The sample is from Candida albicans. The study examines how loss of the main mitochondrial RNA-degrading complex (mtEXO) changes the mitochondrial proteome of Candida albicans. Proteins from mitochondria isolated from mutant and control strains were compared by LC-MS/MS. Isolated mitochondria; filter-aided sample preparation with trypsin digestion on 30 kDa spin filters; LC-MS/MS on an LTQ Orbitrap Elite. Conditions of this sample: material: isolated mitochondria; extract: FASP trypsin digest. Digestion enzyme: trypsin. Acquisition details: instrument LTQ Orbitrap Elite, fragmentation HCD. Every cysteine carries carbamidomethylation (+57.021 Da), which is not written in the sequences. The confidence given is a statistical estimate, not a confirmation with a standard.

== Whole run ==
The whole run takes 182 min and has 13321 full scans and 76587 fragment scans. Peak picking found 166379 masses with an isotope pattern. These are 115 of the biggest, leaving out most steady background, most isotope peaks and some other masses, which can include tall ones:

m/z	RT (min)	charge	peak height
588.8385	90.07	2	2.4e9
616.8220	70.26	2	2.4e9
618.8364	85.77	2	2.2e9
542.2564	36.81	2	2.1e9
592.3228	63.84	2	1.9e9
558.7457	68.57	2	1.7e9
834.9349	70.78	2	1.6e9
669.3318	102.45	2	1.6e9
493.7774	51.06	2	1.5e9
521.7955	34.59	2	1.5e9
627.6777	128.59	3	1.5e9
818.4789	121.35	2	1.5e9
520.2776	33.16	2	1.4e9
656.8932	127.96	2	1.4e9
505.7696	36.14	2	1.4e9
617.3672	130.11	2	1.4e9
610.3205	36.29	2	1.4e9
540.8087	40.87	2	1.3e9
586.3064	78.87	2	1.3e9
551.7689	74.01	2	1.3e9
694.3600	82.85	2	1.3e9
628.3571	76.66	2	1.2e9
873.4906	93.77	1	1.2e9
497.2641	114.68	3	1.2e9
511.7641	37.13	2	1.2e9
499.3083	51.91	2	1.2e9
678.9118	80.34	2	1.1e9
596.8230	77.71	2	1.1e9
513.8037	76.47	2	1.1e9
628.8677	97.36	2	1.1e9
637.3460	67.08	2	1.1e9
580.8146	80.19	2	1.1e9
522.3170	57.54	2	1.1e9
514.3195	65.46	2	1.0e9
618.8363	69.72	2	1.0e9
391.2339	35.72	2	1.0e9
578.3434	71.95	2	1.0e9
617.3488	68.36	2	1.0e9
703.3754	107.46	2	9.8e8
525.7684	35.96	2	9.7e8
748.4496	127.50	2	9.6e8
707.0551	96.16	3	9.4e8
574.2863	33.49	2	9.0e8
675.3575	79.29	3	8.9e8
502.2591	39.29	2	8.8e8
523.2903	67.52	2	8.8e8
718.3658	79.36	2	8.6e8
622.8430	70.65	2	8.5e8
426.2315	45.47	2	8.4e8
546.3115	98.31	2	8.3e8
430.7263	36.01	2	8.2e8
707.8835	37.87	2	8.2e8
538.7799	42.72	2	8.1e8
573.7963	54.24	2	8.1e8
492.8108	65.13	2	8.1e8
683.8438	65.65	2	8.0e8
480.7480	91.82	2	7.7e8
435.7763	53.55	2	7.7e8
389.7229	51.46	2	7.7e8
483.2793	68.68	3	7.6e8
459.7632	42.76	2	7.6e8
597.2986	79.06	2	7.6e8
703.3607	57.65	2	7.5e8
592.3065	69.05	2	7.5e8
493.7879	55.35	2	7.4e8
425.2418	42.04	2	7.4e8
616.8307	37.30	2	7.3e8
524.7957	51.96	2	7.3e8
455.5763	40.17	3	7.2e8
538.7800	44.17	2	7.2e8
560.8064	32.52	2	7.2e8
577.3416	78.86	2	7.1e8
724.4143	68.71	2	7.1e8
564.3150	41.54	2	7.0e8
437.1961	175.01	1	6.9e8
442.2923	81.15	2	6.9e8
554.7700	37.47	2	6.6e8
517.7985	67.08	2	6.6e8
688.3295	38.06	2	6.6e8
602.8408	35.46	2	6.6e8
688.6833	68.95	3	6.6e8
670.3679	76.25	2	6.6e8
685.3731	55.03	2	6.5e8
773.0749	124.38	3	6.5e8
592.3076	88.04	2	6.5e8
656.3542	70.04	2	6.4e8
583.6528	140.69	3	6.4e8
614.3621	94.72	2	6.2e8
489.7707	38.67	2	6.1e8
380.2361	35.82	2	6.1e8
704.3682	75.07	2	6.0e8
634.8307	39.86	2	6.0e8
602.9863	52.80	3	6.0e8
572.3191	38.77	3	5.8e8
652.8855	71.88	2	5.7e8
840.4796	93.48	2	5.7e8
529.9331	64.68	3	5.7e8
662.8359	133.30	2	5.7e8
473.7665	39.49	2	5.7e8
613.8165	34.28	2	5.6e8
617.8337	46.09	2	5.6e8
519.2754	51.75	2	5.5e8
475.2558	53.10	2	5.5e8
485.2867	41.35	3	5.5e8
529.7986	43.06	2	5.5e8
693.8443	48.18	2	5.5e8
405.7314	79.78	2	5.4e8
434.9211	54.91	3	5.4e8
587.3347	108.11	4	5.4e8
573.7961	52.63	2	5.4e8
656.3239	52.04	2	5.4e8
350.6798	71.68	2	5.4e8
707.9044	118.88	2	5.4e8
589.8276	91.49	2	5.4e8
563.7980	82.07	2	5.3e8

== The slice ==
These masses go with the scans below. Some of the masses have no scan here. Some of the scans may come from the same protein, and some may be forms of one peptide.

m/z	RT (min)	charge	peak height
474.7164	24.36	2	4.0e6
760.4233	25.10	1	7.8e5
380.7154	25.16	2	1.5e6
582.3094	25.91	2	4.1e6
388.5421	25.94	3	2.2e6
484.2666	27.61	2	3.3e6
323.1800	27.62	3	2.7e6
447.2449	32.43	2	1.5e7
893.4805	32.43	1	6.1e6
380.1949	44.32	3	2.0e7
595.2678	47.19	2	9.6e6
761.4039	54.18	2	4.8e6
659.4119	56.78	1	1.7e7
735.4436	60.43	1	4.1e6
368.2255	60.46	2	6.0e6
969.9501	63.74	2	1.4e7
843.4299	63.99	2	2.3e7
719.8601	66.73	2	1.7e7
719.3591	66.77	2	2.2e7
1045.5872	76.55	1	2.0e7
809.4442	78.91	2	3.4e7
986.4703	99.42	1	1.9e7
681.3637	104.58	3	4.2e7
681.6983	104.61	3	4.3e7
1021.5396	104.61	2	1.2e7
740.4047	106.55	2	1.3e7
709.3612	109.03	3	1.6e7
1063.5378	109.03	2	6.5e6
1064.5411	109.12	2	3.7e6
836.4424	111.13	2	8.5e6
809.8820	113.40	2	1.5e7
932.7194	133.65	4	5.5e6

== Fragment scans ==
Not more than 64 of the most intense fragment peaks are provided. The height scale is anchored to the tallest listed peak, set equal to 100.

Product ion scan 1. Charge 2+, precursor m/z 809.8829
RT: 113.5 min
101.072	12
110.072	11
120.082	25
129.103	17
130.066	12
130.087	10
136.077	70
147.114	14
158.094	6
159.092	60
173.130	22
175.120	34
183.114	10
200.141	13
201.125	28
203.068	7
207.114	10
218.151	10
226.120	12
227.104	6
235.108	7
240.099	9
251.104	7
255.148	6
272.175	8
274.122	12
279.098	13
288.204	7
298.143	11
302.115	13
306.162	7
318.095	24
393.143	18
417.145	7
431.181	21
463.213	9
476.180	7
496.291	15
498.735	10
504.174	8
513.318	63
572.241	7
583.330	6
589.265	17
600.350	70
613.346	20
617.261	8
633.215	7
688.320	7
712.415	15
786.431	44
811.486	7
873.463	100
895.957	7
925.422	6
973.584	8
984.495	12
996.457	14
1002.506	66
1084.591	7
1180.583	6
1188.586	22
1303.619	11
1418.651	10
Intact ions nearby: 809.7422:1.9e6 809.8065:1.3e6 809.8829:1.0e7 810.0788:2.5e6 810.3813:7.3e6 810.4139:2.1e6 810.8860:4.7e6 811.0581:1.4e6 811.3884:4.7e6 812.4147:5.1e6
Explained peaks: 101.072: immonium Q, 158.094: y1-NH3, 159.092: immonium W, 173.130: a2, 175.120: y1, 183.114: b2-H2O, 201.125: b2, 203.068: int(SD), 226.120: int(PQ), 274.122: int(SW), 288.204: y2, 298.143: b3-H2O, 302.115: int(DW), 318.095: int(SDD), 417.145: int(DDW), 431.181: b4, 496.291: y4-NH3, 504.174: int(SDDW), 513.318: y4, 589.265: a5, 600.350: y5, 617.261: b5, 786.431: y6, 873.463: y7, 984.495: y8-H2O, 1002.506: y8, 1188.586: y9, 1303.619: y10, 1418.651: y11
Possible identities:
  LSDDWESWSPQIR | 99%

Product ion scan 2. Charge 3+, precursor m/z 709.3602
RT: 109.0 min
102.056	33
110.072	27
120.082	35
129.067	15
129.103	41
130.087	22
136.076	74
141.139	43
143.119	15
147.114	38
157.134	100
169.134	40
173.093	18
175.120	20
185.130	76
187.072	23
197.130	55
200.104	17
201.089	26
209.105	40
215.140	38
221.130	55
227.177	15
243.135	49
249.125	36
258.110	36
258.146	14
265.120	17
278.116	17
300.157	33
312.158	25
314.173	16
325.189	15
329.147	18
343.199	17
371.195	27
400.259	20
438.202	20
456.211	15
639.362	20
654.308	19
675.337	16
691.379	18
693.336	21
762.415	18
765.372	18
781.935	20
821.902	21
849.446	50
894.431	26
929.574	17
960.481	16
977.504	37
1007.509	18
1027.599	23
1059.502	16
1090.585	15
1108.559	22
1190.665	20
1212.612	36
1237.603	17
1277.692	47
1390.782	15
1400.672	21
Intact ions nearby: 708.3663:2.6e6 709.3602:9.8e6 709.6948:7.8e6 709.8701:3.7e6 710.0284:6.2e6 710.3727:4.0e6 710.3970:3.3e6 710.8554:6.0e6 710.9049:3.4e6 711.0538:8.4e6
Explained peaks: 102.056: immonium E, 129.103: y1-H2O, 130.087: y1-NH3, 136.076: immonium Y, 147.114: y1, 157.134: a2, 185.130: b2, 258.110: int(AEG), 258.146: y2-H2O, 300.157: int(EGL), 314.173: b3, 343.199: a4, 371.195: b4, 821.902: y13 2+, 894.431: y7, 1007.509: y8, 1108.559: y9, 1237.603: y10, 1400.672: y11
Possible identities:
  LAEGLLEYETLTKEEMEK | 99%
Probable second peptide in the scan: AGAELQSATSAAVSR (2+), giving 129.067: b2, 175.120: y1, 200.104: b3, 329.147: b4, 691.379: y7, 762.415: y8, 849.446: y9, 977.504: y10, 1090.585: y11

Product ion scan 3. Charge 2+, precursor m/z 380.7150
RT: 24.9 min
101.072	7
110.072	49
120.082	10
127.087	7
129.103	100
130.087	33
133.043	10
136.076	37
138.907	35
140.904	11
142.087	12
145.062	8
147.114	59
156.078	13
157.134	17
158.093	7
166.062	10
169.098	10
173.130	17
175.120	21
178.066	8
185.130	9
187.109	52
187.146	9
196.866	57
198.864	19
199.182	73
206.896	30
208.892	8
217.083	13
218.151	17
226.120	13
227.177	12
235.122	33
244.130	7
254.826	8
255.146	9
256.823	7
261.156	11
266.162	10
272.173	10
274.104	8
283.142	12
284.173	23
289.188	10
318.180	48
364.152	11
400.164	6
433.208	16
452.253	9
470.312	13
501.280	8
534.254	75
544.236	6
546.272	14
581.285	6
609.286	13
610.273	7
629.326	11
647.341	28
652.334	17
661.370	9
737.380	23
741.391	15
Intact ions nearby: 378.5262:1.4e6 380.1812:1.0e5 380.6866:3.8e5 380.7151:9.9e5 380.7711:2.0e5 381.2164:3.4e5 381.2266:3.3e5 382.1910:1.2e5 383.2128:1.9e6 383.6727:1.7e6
Explained peaks: 129.103: y1-H2O, 130.087: y1-NH3, 147.114: y1, 199.182: a2, 227.177: b2, 244.130: y2-NH3, 261.156: y2, 274.104: int(TDG), 318.180: y3, 433.208: y4, 534.254: y5, 629.326: y6-H2O, 647.341: y6
Possible identities:
  LLTDGNK | 99%

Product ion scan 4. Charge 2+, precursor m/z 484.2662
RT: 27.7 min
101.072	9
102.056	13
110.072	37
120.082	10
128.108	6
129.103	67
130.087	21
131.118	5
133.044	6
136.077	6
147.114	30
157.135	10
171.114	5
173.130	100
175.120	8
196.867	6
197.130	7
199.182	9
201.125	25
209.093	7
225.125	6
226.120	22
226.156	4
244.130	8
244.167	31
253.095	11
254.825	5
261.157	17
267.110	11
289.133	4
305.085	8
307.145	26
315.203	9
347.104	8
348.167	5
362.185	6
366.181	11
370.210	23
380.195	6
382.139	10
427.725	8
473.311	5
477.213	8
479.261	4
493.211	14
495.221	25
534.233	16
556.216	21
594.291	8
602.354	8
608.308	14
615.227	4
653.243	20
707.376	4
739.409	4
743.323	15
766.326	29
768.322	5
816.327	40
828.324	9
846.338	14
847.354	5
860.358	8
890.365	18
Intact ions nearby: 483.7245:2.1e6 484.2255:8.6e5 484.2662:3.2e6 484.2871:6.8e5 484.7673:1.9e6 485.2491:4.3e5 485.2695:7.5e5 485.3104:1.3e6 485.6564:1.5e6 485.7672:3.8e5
Explained peaks: 102.056: immonium E, 110.072: immonium H, 129.103: y1-H2O, 130.087: y1-NH3, 147.114: y1, 201.125: a2, 244.130: y2-NH3, 261.157: y2, 348.167: b3-H2O, 362.185: int(HEL-H2O), 366.181: b3, 370.210: y6 2+, 380.195: int(HEL), 382.139: int(DHE), 427.725: y7 2+, 473.311: y4, 477.213: b4-H2O, 479.261: int(HELV), 495.221: b4, 602.354: y5, 608.308: b5, 707.376: b6, 739.409: y6
Possible identities:
  LDHELVNK | 99%

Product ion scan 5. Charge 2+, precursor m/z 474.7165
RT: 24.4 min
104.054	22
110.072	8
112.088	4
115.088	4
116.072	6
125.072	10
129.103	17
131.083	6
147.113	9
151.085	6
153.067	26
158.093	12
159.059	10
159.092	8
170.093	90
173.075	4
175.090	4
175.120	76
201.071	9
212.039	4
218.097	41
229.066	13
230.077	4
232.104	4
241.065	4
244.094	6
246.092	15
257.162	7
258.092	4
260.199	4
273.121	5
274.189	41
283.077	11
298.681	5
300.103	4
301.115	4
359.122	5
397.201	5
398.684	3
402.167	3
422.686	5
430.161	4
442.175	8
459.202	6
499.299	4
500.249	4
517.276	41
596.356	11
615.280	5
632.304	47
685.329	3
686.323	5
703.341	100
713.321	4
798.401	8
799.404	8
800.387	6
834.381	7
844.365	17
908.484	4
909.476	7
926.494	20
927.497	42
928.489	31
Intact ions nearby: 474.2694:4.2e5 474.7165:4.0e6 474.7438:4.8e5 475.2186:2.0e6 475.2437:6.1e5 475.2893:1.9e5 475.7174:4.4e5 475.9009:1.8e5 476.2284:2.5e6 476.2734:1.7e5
Explained peaks: 104.054: immonium M, 112.088: immonium R-NH3, 158.093: y1-NH3, 175.120: y1, 218.097: a2, 229.066: b2-NH3, 230.077: int(DN), 244.094: int(NE), 246.092: b2, 257.162: y2-NH3, 274.189: y2, 300.103: b3-NH3, 301.115: int(ADN), 359.122: int(DNE), 430.161: int(ADNE), 500.249: y4-NH3, 517.276: y4, 615.280: y5-NH3, 632.304: y5, 685.329: y6-H2O, 703.341: y6, 834.381: y7
Possible identities:
  NMADNEVR | 99%

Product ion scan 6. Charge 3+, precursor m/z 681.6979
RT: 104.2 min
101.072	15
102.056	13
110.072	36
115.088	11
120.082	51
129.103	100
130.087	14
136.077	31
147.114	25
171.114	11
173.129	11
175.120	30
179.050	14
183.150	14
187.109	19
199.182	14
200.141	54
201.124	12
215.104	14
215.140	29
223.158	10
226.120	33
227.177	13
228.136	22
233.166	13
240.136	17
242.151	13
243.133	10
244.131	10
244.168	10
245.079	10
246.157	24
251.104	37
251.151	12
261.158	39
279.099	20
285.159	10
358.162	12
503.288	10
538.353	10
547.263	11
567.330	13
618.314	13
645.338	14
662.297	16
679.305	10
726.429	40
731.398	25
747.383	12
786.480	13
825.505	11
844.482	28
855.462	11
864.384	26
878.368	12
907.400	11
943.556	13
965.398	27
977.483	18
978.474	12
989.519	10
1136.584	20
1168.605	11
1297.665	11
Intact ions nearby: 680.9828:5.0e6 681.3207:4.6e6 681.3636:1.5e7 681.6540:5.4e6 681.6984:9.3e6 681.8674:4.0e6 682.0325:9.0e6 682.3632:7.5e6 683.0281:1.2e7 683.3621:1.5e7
Explained peaks: 102.056: immonium E, 110.072: immonium H, 120.082: immonium F, 171.114: b2, 175.120: y1, 285.159: b3, 358.162: int(LED), 503.288: int(FLLE), 538.353: y4, 726.429: y6, 825.505: y7, 989.519: b9, 1168.605: y10, 1297.665: y11
Possible identities:
  LGNSFLLEDNNVSTHLIR with an M+1 precursor | 90%

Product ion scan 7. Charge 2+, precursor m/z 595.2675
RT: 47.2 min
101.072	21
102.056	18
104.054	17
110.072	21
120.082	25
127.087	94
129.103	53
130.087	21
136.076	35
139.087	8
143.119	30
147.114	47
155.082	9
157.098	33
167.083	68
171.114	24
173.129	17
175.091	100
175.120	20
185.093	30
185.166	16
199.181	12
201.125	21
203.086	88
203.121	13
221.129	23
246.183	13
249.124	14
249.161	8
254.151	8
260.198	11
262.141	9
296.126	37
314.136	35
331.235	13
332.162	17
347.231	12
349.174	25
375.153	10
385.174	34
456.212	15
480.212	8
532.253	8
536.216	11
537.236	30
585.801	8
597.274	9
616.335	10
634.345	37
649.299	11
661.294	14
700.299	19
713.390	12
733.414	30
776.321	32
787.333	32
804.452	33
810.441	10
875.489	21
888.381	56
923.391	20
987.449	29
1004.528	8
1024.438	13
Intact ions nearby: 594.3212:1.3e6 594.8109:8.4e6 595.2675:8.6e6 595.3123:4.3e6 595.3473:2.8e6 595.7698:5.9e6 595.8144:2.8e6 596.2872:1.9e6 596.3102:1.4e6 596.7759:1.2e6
Explained peaks: 104.054: immonium M, 129.103: y1-H2O, 130.087: y1-NH3, 136.076: immonium Y, 147.114: y1, 175.091: a2, 203.086: b2, 262.141: y2, 349.174: y3, 480.212: y4, 537.236: y5, 700.299: y6, 787.333: y7, 888.381: y8, 987.449: y9
Possible identities:
  AMVTSYGMSDK | 99%

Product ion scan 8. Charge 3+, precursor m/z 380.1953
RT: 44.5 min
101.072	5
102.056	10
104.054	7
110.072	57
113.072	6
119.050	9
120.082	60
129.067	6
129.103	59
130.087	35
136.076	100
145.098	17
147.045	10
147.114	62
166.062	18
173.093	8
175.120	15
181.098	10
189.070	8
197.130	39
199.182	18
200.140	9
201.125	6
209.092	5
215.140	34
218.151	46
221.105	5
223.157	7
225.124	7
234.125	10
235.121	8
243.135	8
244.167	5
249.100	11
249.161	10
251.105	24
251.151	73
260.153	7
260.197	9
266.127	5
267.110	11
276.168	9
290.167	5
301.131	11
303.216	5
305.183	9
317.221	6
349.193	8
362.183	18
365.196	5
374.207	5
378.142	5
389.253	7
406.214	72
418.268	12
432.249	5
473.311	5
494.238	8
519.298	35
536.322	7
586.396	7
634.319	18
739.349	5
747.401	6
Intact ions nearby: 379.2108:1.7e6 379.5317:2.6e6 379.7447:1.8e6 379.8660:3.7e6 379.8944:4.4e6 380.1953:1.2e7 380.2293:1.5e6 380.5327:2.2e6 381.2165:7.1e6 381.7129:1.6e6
Explained peaks: 102.056: immonium E, 136.076: immonium Y, 175.120: y1, 251.105: a2, 260.153: y4 2+, 303.216: y2, 365.196: y6-H2O 2+, 374.207: y6 2+, 519.298: y4, 634.319: y5, 747.401: y6
Possible identities:
  DYLLDSEKR | 90%

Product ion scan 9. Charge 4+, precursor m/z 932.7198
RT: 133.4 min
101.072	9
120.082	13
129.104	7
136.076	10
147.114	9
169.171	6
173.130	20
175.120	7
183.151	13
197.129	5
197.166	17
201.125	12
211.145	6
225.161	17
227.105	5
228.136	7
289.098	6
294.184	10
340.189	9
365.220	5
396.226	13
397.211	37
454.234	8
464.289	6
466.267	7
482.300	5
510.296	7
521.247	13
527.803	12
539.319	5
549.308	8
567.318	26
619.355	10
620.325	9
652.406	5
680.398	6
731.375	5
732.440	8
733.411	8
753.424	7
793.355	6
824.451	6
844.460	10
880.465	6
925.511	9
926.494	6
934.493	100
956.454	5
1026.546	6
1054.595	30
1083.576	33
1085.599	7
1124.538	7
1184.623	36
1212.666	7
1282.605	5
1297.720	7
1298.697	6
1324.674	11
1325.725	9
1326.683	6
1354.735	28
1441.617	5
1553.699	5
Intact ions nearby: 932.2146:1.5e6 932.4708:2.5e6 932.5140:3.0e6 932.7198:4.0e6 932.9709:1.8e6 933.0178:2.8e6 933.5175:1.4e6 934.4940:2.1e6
Explained peaks: 101.072: immonium Q, 129.104: y1-H2O, 136.076: immonium Y, 147.114: y1, 527.803: y9 2+, 731.375: y6, 793.355: b6, 844.460: y7, 1054.595: y9
Possible identities:
  YDICQLPSNSPIEDDRAEEIVQVPILQDNNIK with an M+2 precursor | 55%
  something unlisted | 45%

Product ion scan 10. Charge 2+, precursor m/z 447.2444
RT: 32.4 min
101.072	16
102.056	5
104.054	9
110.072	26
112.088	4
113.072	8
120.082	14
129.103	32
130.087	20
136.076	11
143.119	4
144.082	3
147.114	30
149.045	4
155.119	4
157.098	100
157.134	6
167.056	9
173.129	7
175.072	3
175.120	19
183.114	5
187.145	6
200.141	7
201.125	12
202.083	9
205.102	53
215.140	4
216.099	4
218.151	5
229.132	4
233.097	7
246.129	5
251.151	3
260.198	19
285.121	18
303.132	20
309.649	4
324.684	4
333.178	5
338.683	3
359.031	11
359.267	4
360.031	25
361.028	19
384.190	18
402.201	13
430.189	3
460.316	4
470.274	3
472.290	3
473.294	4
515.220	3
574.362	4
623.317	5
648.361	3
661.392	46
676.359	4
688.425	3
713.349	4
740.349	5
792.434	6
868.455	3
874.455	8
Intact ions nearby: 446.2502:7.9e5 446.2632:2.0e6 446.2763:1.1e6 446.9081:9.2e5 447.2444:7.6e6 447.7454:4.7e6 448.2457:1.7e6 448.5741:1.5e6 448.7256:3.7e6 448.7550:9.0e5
Explained peaks: 104.054: immonium M, 129.103: y1-H2O, 130.087: y1-NH3, 147.114: y1, 205.102: a2, 233.097: b2, 260.198: y2, 285.121: int(SNT-H2O), 303.132: int(SNT), 359.267: y3, 402.201: int(SNTV), 460.316: y4, 574.362: y5, 661.392: y6, 792.434: y7
Possible identities:
  TMSNTVIK | 99%

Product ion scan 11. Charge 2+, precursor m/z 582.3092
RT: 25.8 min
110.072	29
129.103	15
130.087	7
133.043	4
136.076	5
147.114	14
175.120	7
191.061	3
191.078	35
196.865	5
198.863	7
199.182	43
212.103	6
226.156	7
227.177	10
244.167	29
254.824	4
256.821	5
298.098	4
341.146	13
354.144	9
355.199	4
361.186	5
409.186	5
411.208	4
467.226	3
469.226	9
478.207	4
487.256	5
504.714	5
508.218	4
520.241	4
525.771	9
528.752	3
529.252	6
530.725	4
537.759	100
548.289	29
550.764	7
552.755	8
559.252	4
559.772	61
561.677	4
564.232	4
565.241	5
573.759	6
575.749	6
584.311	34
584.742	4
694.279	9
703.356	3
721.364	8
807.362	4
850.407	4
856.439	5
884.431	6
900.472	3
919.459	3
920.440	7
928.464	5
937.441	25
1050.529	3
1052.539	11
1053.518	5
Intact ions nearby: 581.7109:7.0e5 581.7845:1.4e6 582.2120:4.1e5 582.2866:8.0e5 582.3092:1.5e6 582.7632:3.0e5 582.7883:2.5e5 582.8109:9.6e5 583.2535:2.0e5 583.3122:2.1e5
Explained peaks: 110.072: immonium H, 129.103: y1-H2O, 130.087: y1-NH3, 147.114: y1, 199.182: a2, 226.156: y2-H2O, 227.177: b2, 244.167: y2, 341.146: int(PNE), 354.144: int(SEH), 355.199: y3-H2O, 361.186: y6 2+, 467.226: int(ISEH), 469.226: y8 2+, 478.207: int(EHPN), 487.256: y4, 525.771: y9 2+, 584.311: y5, 703.356: y6-H2O, 721.364: y6, 850.407: y7, 920.440: b8, 937.441: y8, 1050.529: y9
Possible identities:
  IISEHPNEPK | 99%

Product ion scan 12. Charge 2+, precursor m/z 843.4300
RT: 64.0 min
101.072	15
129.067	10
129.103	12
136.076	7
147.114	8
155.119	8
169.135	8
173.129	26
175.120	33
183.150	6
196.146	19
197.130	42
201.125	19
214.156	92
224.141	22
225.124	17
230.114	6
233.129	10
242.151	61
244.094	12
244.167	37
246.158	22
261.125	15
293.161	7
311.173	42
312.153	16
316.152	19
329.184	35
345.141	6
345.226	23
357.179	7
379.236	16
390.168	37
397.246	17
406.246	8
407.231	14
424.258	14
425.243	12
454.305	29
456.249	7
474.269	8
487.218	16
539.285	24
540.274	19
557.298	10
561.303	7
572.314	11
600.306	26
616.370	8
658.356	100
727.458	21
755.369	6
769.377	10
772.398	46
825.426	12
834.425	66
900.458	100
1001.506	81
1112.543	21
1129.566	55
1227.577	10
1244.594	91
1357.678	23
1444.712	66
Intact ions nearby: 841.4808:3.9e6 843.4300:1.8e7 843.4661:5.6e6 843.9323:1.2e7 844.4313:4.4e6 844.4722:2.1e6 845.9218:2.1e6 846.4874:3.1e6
Explained peaks: 101.072: a1, 129.067: int(GA), 173.129: int(LS-CO), 175.120: y1, 201.125: int(LS), 214.156: a2, 224.141: b2-H2O, 225.124: b2-NH3, 230.114: int(QT), 242.151: b2, 244.094: int(DQ), 246.158: y2, 311.173: b3-H2O, 312.153: b3-NH3, 316.152: int(SID), 329.184: b3, 345.141: int(DQT), 345.226: y3, 357.179: int(IDQ), 424.258: b4-H2O, 425.243: b4-NH3, 474.269: y4, 539.285: b5-H2O, 540.274: b5-NH3, 557.298: b5, 561.303: y5, 658.356: y6, 755.369: y7-NH3, 769.377: b7-NH3, 772.398: y7, 834.425: p-H2O 2+, 900.458: y9, 1001.506: y10, 1112.543: y11-NH3, 1129.566: y11, 1227.577: y12-NH3, 1244.594: y12, 1357.678: y13, 1444.712: y14
Possible identities:
  QLSIDQTGANPSEVAR | 99%

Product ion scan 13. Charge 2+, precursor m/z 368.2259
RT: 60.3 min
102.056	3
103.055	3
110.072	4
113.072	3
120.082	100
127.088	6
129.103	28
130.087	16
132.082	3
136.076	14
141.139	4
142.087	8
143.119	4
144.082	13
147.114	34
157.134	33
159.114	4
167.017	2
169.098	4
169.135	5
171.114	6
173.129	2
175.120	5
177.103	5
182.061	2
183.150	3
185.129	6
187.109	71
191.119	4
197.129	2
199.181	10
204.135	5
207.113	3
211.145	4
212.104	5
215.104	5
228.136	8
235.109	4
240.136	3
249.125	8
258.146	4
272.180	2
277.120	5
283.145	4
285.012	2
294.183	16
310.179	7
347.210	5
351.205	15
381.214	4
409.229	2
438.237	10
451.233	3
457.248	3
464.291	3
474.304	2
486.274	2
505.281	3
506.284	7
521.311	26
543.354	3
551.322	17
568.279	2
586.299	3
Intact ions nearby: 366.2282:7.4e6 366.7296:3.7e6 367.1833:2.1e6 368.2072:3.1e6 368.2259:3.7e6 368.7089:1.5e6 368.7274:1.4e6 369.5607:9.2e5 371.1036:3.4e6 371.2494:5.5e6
Explained peaks: 120.082: immonium F, 129.103: y1-H2O, 130.087: y1-NH3, 147.114: y1, 157.134: a2, 185.129: b2, 240.136: int(LGS-H2O), 258.146: int(LGS), 294.183: y2, 381.214: y3, 438.237: y4, 551.322: y5
Possible identities:
  AILGSFK | 98%

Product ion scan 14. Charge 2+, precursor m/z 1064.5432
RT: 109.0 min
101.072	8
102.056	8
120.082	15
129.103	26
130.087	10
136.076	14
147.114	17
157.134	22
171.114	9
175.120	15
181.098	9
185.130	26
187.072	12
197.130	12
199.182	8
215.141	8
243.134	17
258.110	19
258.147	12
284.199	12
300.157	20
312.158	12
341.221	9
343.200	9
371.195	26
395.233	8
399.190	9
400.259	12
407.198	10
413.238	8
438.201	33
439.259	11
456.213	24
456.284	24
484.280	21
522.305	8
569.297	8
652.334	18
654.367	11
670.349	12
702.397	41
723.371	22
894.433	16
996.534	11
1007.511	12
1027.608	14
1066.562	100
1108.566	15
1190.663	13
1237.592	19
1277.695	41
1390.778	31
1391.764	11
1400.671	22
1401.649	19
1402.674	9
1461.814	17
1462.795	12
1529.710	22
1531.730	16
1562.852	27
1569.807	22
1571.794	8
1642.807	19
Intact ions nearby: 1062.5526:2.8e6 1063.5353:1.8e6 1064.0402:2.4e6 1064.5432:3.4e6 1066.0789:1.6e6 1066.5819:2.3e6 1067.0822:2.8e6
Explained peaks: 102.056: immonium E, 129.103: y1-H2O, 130.087: y1-NH3, 136.076: immonium Y, 147.114: y1, 157.134: a2, 185.130: b2, 258.110: int(AEG), 258.147: y2-H2O, 284.199: int(GLL), 300.157: int(EGL), 343.200: a4, 371.195: b4, 407.198: y3, 456.284: a5, 484.280: b5, 894.433: y7, 1007.511: y8, 1108.566: y9, 1237.592: y10, 1400.671: y11, 1461.814: b13, 1529.710: y12, 1642.807: y13
Possible identities:
  LAEGLLEYETLTKEEMEK with an M+2 precursor | 99%

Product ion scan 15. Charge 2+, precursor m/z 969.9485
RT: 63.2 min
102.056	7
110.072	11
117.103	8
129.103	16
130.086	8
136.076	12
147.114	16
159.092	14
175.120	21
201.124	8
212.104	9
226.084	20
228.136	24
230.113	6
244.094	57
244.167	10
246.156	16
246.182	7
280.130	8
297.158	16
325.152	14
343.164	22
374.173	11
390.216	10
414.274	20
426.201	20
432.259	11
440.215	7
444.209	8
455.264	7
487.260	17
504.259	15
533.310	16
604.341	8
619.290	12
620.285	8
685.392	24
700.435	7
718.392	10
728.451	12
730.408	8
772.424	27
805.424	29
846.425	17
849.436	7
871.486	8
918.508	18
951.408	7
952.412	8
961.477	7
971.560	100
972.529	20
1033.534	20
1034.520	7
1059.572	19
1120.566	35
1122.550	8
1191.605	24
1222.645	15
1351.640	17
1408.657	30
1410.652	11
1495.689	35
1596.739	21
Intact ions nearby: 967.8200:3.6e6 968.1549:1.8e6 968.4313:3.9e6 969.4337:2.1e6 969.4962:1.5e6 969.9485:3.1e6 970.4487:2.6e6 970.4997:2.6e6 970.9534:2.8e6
Explained peaks: 102.056: a1, 175.120: y1, 201.124: int(VT), 226.084: b2-H2O, 244.094: b2, 246.156: y2, 325.152: b3-H2O, 343.164: b3, 426.201: b4-H2O, 432.259: y4, 444.209: b4, 533.310: y5, 604.341: y6, 718.392: y7, 805.424: y8, 918.508: y9, 1033.534: y10, 1120.566: y11, 1191.605: y12, 1351.640: y13, 1408.657: y14, 1495.689: y15, 1596.739: y16
Possible identities:
  ENVTSGCASDLSNATSVAR | 99%
Probable second peptide in the scan: VQTGTTQYSTVSPNVEVK (2+), giving 147.114: y1, 228.136: b2, 246.182: y2, 685.392: y6, 772.424: y7, 1059.572: y10, 1222.645: y11

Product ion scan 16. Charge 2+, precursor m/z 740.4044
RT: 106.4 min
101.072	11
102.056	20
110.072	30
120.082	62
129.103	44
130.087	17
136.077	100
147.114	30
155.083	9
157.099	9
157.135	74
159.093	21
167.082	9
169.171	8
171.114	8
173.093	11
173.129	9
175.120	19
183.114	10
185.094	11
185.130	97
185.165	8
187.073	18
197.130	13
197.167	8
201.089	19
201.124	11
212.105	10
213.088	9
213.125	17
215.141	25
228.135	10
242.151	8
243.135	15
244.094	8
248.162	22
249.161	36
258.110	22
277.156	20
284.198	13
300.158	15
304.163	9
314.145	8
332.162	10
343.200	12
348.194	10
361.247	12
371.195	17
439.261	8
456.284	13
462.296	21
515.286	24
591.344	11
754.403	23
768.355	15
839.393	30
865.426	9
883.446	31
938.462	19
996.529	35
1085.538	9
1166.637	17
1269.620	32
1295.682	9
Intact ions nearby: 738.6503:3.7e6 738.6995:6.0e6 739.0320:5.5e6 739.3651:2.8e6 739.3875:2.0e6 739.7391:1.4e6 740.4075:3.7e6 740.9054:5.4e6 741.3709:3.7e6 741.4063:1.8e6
Relative to scan 2, this peptide measures about 646.26 Da lighter. The peaks in common include scan 2's b2, b4 and y1. Shifted by that mass: scan 2's y7 to 248.162 (y2 here), y8 to 361.247 (y3 here), y9 to 462.296 (y4 here), y10 to 591.344 (y5 here), y11 to 754.403 (y6 here).
Explained peaks: 102.056: immonium E, 129.103: y1-H2O, 130.087: y1-NH3, 136.077: immonium Y, 147.114: y1, 157.135: a2, 171.114: int(GL), 173.093: int(AE-CO), 185.130: b2, 187.073: int(EG), 197.130: int(TL-H2O), 201.089: int(AE), 215.141: int(TL), 243.135: int(LE), 248.162: y2, 258.110: int(AEG), 284.198: int(GLL), 300.158: int(EGL), 343.200: a4, 361.247: y3, 371.195: b4, 462.296: y4, 591.344: y5, 754.403: y6, 883.446: y7, 996.529: y8, 1166.637: y10, 1295.682: y11
Possible identities:
  LAEGLLEYETLTK | 99%

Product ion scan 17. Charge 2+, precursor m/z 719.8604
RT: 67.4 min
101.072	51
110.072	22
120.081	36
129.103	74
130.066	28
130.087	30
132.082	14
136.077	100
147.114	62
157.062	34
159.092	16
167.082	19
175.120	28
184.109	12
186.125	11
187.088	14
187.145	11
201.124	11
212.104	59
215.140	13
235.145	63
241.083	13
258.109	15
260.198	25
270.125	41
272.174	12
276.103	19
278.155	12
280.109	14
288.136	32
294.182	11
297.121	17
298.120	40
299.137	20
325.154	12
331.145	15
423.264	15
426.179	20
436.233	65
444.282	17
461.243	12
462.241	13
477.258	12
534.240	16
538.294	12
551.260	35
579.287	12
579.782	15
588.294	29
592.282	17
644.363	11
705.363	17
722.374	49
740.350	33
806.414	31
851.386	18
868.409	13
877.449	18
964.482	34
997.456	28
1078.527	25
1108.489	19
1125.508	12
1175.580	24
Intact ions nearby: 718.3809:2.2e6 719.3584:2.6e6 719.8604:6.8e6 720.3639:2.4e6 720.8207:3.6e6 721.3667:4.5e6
Explained peaks: 101.072: immonium Q, 129.103: y1-H2O, 130.087: y1-NH3, 136.077: immonium Y, 147.114: y1, 235.145: a2, 278.155: y2, 299.137: int(PNS), 331.145: int(QAM), 579.287: y11-H2O 2+, 579.782: y11-NH3 2+, 588.294: y11 2+, 592.282: y5, 705.363: y6, 806.414: y7, 877.449: y8, 964.482: y9, 1078.527: y10, 1175.580: y11
Possible identities:
  YVPNSATIDQAMK with an M+1 precursor | 99%

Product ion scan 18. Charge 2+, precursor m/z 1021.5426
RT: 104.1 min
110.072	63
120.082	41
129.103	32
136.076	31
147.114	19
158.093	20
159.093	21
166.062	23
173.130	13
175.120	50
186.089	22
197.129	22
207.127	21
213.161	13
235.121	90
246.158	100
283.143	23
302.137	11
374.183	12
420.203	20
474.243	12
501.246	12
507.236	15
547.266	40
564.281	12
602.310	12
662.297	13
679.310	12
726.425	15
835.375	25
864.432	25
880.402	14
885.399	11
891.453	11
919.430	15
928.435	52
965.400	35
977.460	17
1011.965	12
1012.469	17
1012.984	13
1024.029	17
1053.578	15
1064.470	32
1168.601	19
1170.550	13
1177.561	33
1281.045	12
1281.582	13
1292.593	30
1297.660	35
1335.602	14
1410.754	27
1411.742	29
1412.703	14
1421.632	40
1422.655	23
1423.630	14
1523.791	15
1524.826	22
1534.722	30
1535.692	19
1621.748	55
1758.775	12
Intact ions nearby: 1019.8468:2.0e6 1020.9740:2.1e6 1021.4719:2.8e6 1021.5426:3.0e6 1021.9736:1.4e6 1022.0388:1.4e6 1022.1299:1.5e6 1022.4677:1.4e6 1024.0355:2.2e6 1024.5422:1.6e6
Explained peaks: 110.072: immonium H, 120.082: immonium F, 158.093: y1-NH3, 175.120: y1, 501.246: b5-H2O, 726.425: y6, 1053.578: y9, 1168.601: y10, 1297.660: y11, 1410.754: y12, 1523.791: y13
Possible identities:
  LGNSFLLEDNNVSTHLIR | 90%

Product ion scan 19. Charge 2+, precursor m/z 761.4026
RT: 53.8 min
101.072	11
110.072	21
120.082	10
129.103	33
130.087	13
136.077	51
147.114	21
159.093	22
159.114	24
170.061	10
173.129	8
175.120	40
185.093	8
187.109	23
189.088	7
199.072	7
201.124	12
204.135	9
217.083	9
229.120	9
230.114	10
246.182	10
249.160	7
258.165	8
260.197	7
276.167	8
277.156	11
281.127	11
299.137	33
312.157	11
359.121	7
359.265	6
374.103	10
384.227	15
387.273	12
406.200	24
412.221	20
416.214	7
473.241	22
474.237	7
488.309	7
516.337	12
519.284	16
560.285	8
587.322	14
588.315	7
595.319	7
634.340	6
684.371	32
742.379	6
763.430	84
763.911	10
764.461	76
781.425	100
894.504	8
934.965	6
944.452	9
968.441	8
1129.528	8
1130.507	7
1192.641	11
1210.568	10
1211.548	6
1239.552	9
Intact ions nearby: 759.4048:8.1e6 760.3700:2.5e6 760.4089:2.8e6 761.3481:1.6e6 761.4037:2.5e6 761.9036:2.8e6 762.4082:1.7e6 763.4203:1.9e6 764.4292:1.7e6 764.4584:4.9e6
Explained peaks: 101.072: immonium Q, 129.103: y1-H2O, 130.087: y1-NH3, 147.114: y1, 189.088: a2, 199.072: b2-H2O, 217.083: b2, 281.127: int(PSN-H2O), 299.137: int(PSN), 312.157: b3-H2O, 412.221: int(LPSN), 473.241: y4-NH3, 587.322: y5, 588.315: y11-NH3 2+, 684.371: y6, 781.425: y7, 894.504: y8, 1192.641: y11
Possible identities:
  DTLPSNLPPPQQSK | 99%

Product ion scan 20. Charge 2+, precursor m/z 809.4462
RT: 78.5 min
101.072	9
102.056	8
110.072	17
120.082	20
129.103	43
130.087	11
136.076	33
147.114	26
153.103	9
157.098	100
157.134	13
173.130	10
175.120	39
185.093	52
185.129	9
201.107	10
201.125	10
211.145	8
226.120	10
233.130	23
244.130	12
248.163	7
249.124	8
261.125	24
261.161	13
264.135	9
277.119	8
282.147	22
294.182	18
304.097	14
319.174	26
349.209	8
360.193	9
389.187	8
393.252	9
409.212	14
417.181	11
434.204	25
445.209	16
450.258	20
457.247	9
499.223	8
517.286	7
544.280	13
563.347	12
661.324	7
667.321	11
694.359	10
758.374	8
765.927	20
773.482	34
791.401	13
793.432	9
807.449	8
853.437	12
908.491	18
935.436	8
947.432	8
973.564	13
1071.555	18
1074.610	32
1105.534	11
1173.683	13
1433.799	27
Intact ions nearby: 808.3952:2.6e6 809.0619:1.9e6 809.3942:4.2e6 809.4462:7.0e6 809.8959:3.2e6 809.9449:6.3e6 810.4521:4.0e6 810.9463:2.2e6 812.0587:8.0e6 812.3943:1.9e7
Explained peaks: 102.056: immonium E, 129.103: y1-H2O, 130.087: y1-NH3, 136.076: immonium Y, 147.114: y1, 157.098: a2, 173.130: int(VT-CO), 185.093: b2, 201.125: int(VT), 211.145: int(PI), 233.130: int(PY-CO), 248.163: y2, 261.125: int(PY), 264.135: b3-H2O, 282.147: b3, 349.209: y3, 360.193: int(PYV), 445.209: b4, 450.258: y4, 457.247: int(PPYV), 544.280: b5, 563.347: y5, 661.324: int(PYVTAE), 765.927: y14 2+, 773.482: y7, 973.564: y9, 1074.610: y10, 1173.683: y11, 1433.799: y13
Possible identities:
  SPPYVTAEPIITTTK | 99%

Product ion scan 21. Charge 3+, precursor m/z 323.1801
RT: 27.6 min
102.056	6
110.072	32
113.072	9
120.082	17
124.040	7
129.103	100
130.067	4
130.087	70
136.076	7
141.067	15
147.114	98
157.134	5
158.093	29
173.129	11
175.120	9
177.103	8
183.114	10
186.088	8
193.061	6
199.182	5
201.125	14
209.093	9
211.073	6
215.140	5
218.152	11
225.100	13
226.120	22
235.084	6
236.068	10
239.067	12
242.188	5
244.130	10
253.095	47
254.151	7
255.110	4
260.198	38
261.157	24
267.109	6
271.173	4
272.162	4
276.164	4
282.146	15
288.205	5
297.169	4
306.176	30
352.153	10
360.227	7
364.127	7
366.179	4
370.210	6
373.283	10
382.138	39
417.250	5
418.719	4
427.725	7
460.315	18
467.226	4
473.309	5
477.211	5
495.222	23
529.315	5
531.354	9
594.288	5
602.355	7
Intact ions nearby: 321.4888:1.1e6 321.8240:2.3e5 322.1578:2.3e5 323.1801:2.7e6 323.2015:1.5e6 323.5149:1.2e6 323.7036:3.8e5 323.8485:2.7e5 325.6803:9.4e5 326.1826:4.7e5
Same neutral mass as scan 4, in a different charge state and at about the same time. The peaks in common include scan 4's b3, b4, y1, y2, y4, y5, y6 2+ and y7 2+.
Explained peaks: 102.056: immonium E, 110.072: immonium H, 129.103: y1-H2O, 130.087: y1-NH3, 147.114: y1, 201.125: a2, 244.130: y2-NH3, 261.157: y2, 360.227: y3, 364.127: int(DHE-H2O), 366.179: b3, 370.210: y6 2+, 382.138: int(DHE), 418.719: y7-H2O 2+, 427.725: y7 2+, 467.226: a4, 473.309: y4, 477.211: b4-H2O, 495.222: b4, 602.355: y5
Possible identities:
  LDHELVNK | 99%

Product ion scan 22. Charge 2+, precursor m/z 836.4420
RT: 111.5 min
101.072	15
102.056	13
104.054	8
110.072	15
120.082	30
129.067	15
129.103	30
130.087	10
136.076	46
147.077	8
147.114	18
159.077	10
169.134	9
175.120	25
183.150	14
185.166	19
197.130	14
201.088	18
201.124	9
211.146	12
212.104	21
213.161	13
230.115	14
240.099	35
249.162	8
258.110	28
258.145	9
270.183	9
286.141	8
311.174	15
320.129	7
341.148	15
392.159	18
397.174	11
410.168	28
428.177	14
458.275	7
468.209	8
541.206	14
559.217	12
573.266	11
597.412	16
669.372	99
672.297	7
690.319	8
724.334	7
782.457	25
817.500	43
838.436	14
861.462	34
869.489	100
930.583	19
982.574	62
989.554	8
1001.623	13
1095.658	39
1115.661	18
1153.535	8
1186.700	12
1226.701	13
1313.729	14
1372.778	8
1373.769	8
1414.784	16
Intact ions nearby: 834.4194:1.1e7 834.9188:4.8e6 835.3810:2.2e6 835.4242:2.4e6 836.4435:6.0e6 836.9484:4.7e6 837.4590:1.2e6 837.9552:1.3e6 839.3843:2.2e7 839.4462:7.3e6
Explained peaks: 101.072: immonium Q, 102.056: a1, 104.054: immonium M, 169.134: int(PV-CO), 175.120: y1, 183.150: int(IP-CO), 197.130: int(PV), 201.124: int(IS), 211.146: int(IP), 212.104: int(PN), 230.115: a2, 240.099: b2-H2O, 258.110: b2, 311.174: int(NPV), 320.129: int(TSM), 341.148: b3-H2O, 428.177: b4-H2O, 458.275: y4, 559.217: b5-H2O, 669.372: y6, 690.319: b6, 782.457: y7, 869.489: y8, 982.574: y9, 1095.658: y10, 1226.701: y11, 1313.729: y12, 1414.784: y13
Possible identities:
  EQTSMLISIPNPVSR | 99%
Probable second peptide in the scan: EAVDAANAIGYPLIVR (2+), giving 201.088: b2, 597.412: y5, 817.500: y7, 930.583: y8, 1001.623: y9, 1115.661: y10, 1186.700: y11

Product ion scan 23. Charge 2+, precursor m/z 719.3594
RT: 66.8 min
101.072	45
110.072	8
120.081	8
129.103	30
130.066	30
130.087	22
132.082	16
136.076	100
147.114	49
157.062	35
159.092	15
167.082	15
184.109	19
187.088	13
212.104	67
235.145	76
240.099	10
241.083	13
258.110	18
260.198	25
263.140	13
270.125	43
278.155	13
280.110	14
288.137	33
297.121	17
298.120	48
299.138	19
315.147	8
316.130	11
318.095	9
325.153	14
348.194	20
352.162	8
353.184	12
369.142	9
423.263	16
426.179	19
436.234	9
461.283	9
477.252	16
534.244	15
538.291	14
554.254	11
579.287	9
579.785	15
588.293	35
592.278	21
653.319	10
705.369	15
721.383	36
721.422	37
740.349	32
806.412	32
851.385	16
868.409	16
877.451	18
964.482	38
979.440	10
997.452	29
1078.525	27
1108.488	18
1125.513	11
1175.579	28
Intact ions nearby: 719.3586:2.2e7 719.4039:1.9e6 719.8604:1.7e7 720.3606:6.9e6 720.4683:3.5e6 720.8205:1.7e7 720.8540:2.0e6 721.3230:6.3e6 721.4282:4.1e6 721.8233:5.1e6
Explained peaks: 101.072: immonium Q, 129.103: y1-H2O, 130.087: y1-NH3, 136.076: immonium Y, 147.114: y1, 235.145: a2, 263.140: b2, 278.155: y2, 299.138: int(PNS), 353.184: y6 2+, 477.252: y4, 579.287: y11-H2O 2+, 579.785: y11-NH3 2+, 588.293: y11 2+, 592.278: y5, 705.369: y6, 806.412: y7, 877.451: y8, 964.482: y9, 1078.525: y10, 1175.579: y11
Possible identities:
  YVPNSATIDQAMK | 99%

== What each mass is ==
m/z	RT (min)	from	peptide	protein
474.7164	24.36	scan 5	NMADNEVR	YME1
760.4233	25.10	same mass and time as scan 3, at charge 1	LLTDGNK	PTC5
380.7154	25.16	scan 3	LLTDGNK	PTC5
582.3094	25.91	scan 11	IISEHPNEPK	PTC5
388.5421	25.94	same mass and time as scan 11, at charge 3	IISEHPNEPK	PTC5
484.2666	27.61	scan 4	LDHELVNK	PTC5
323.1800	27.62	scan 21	LDHELVNK	PTC5
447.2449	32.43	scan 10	TMSNTVIK	YME1
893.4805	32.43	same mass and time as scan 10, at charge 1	TMSNTVIK	YME1
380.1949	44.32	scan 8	DYLLDSEKR	YME1
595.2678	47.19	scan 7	AMVTSYGMSDK	YME1
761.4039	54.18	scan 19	DTLPSNLPPPQQSK	PTC5
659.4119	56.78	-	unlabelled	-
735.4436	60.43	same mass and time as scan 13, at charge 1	AILGSFK	PTC5
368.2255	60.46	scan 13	AILGSFK	PTC5
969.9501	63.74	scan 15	ENVTSGCASDLSNATSVAR	YME1
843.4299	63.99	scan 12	QLSIDQTGANPSEVAR	PTC5
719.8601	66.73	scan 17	YVPNSATIDQAMK with an M+1 precursor	PTC5
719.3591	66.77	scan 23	YVPNSATIDQAMK	PTC5
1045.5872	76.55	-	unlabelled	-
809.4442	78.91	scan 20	SPPYVTAEPIITTTK	PTC5
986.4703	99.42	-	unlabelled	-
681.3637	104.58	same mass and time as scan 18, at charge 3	LGNSFLLEDNNVSTHLIR	PTC5
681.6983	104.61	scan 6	LGNSFLLEDNNVSTHLIR with an M+1 precursor	PTC5
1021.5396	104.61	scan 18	LGNSFLLEDNNVSTHLIR	PTC5
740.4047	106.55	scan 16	LAEGLLEYETLTK	YME1
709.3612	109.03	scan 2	LAEGLLEYETLTKEEMEK	YME1
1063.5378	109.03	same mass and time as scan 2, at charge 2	LAEGLLEYETLTKEEMEK	YME1
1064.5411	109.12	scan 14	LAEGLLEYETLTKEEMEK with an M+2 precursor	YME1
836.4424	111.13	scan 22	EQTSMLISIPNPVSR	PTC5
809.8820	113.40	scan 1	LSDDWESWSPQIR	YME1
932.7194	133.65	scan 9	YDICQLPSNSPIEDDRAEEIVQVPILQDNNIK with an M+2 precursor (uncertain)	PTC5, if the peptide is right

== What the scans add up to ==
- Scans 1, 2, 5, 7, 8, 10, 14, 15 and 16: 8 peptides of I-AAA protease (YME1, A0A1D8PME0). These scans cover residues 553-582, 588-617, 632-649 and 661-668 of its 687 residues.
- Scans 3, 4, 6, 11, 12, 13, 17, 18, 19, 20, 21, 22 and 23: 10 peptides of Type 2C protein phosphatase (PTC5, Q5A388). These scans cover residues 89-102, 246-258, 264-271, 276-282, 320-326, 334-359, 406-420, 495-512 and 522-536 of its 580 residues. Scan 9 may belong here too.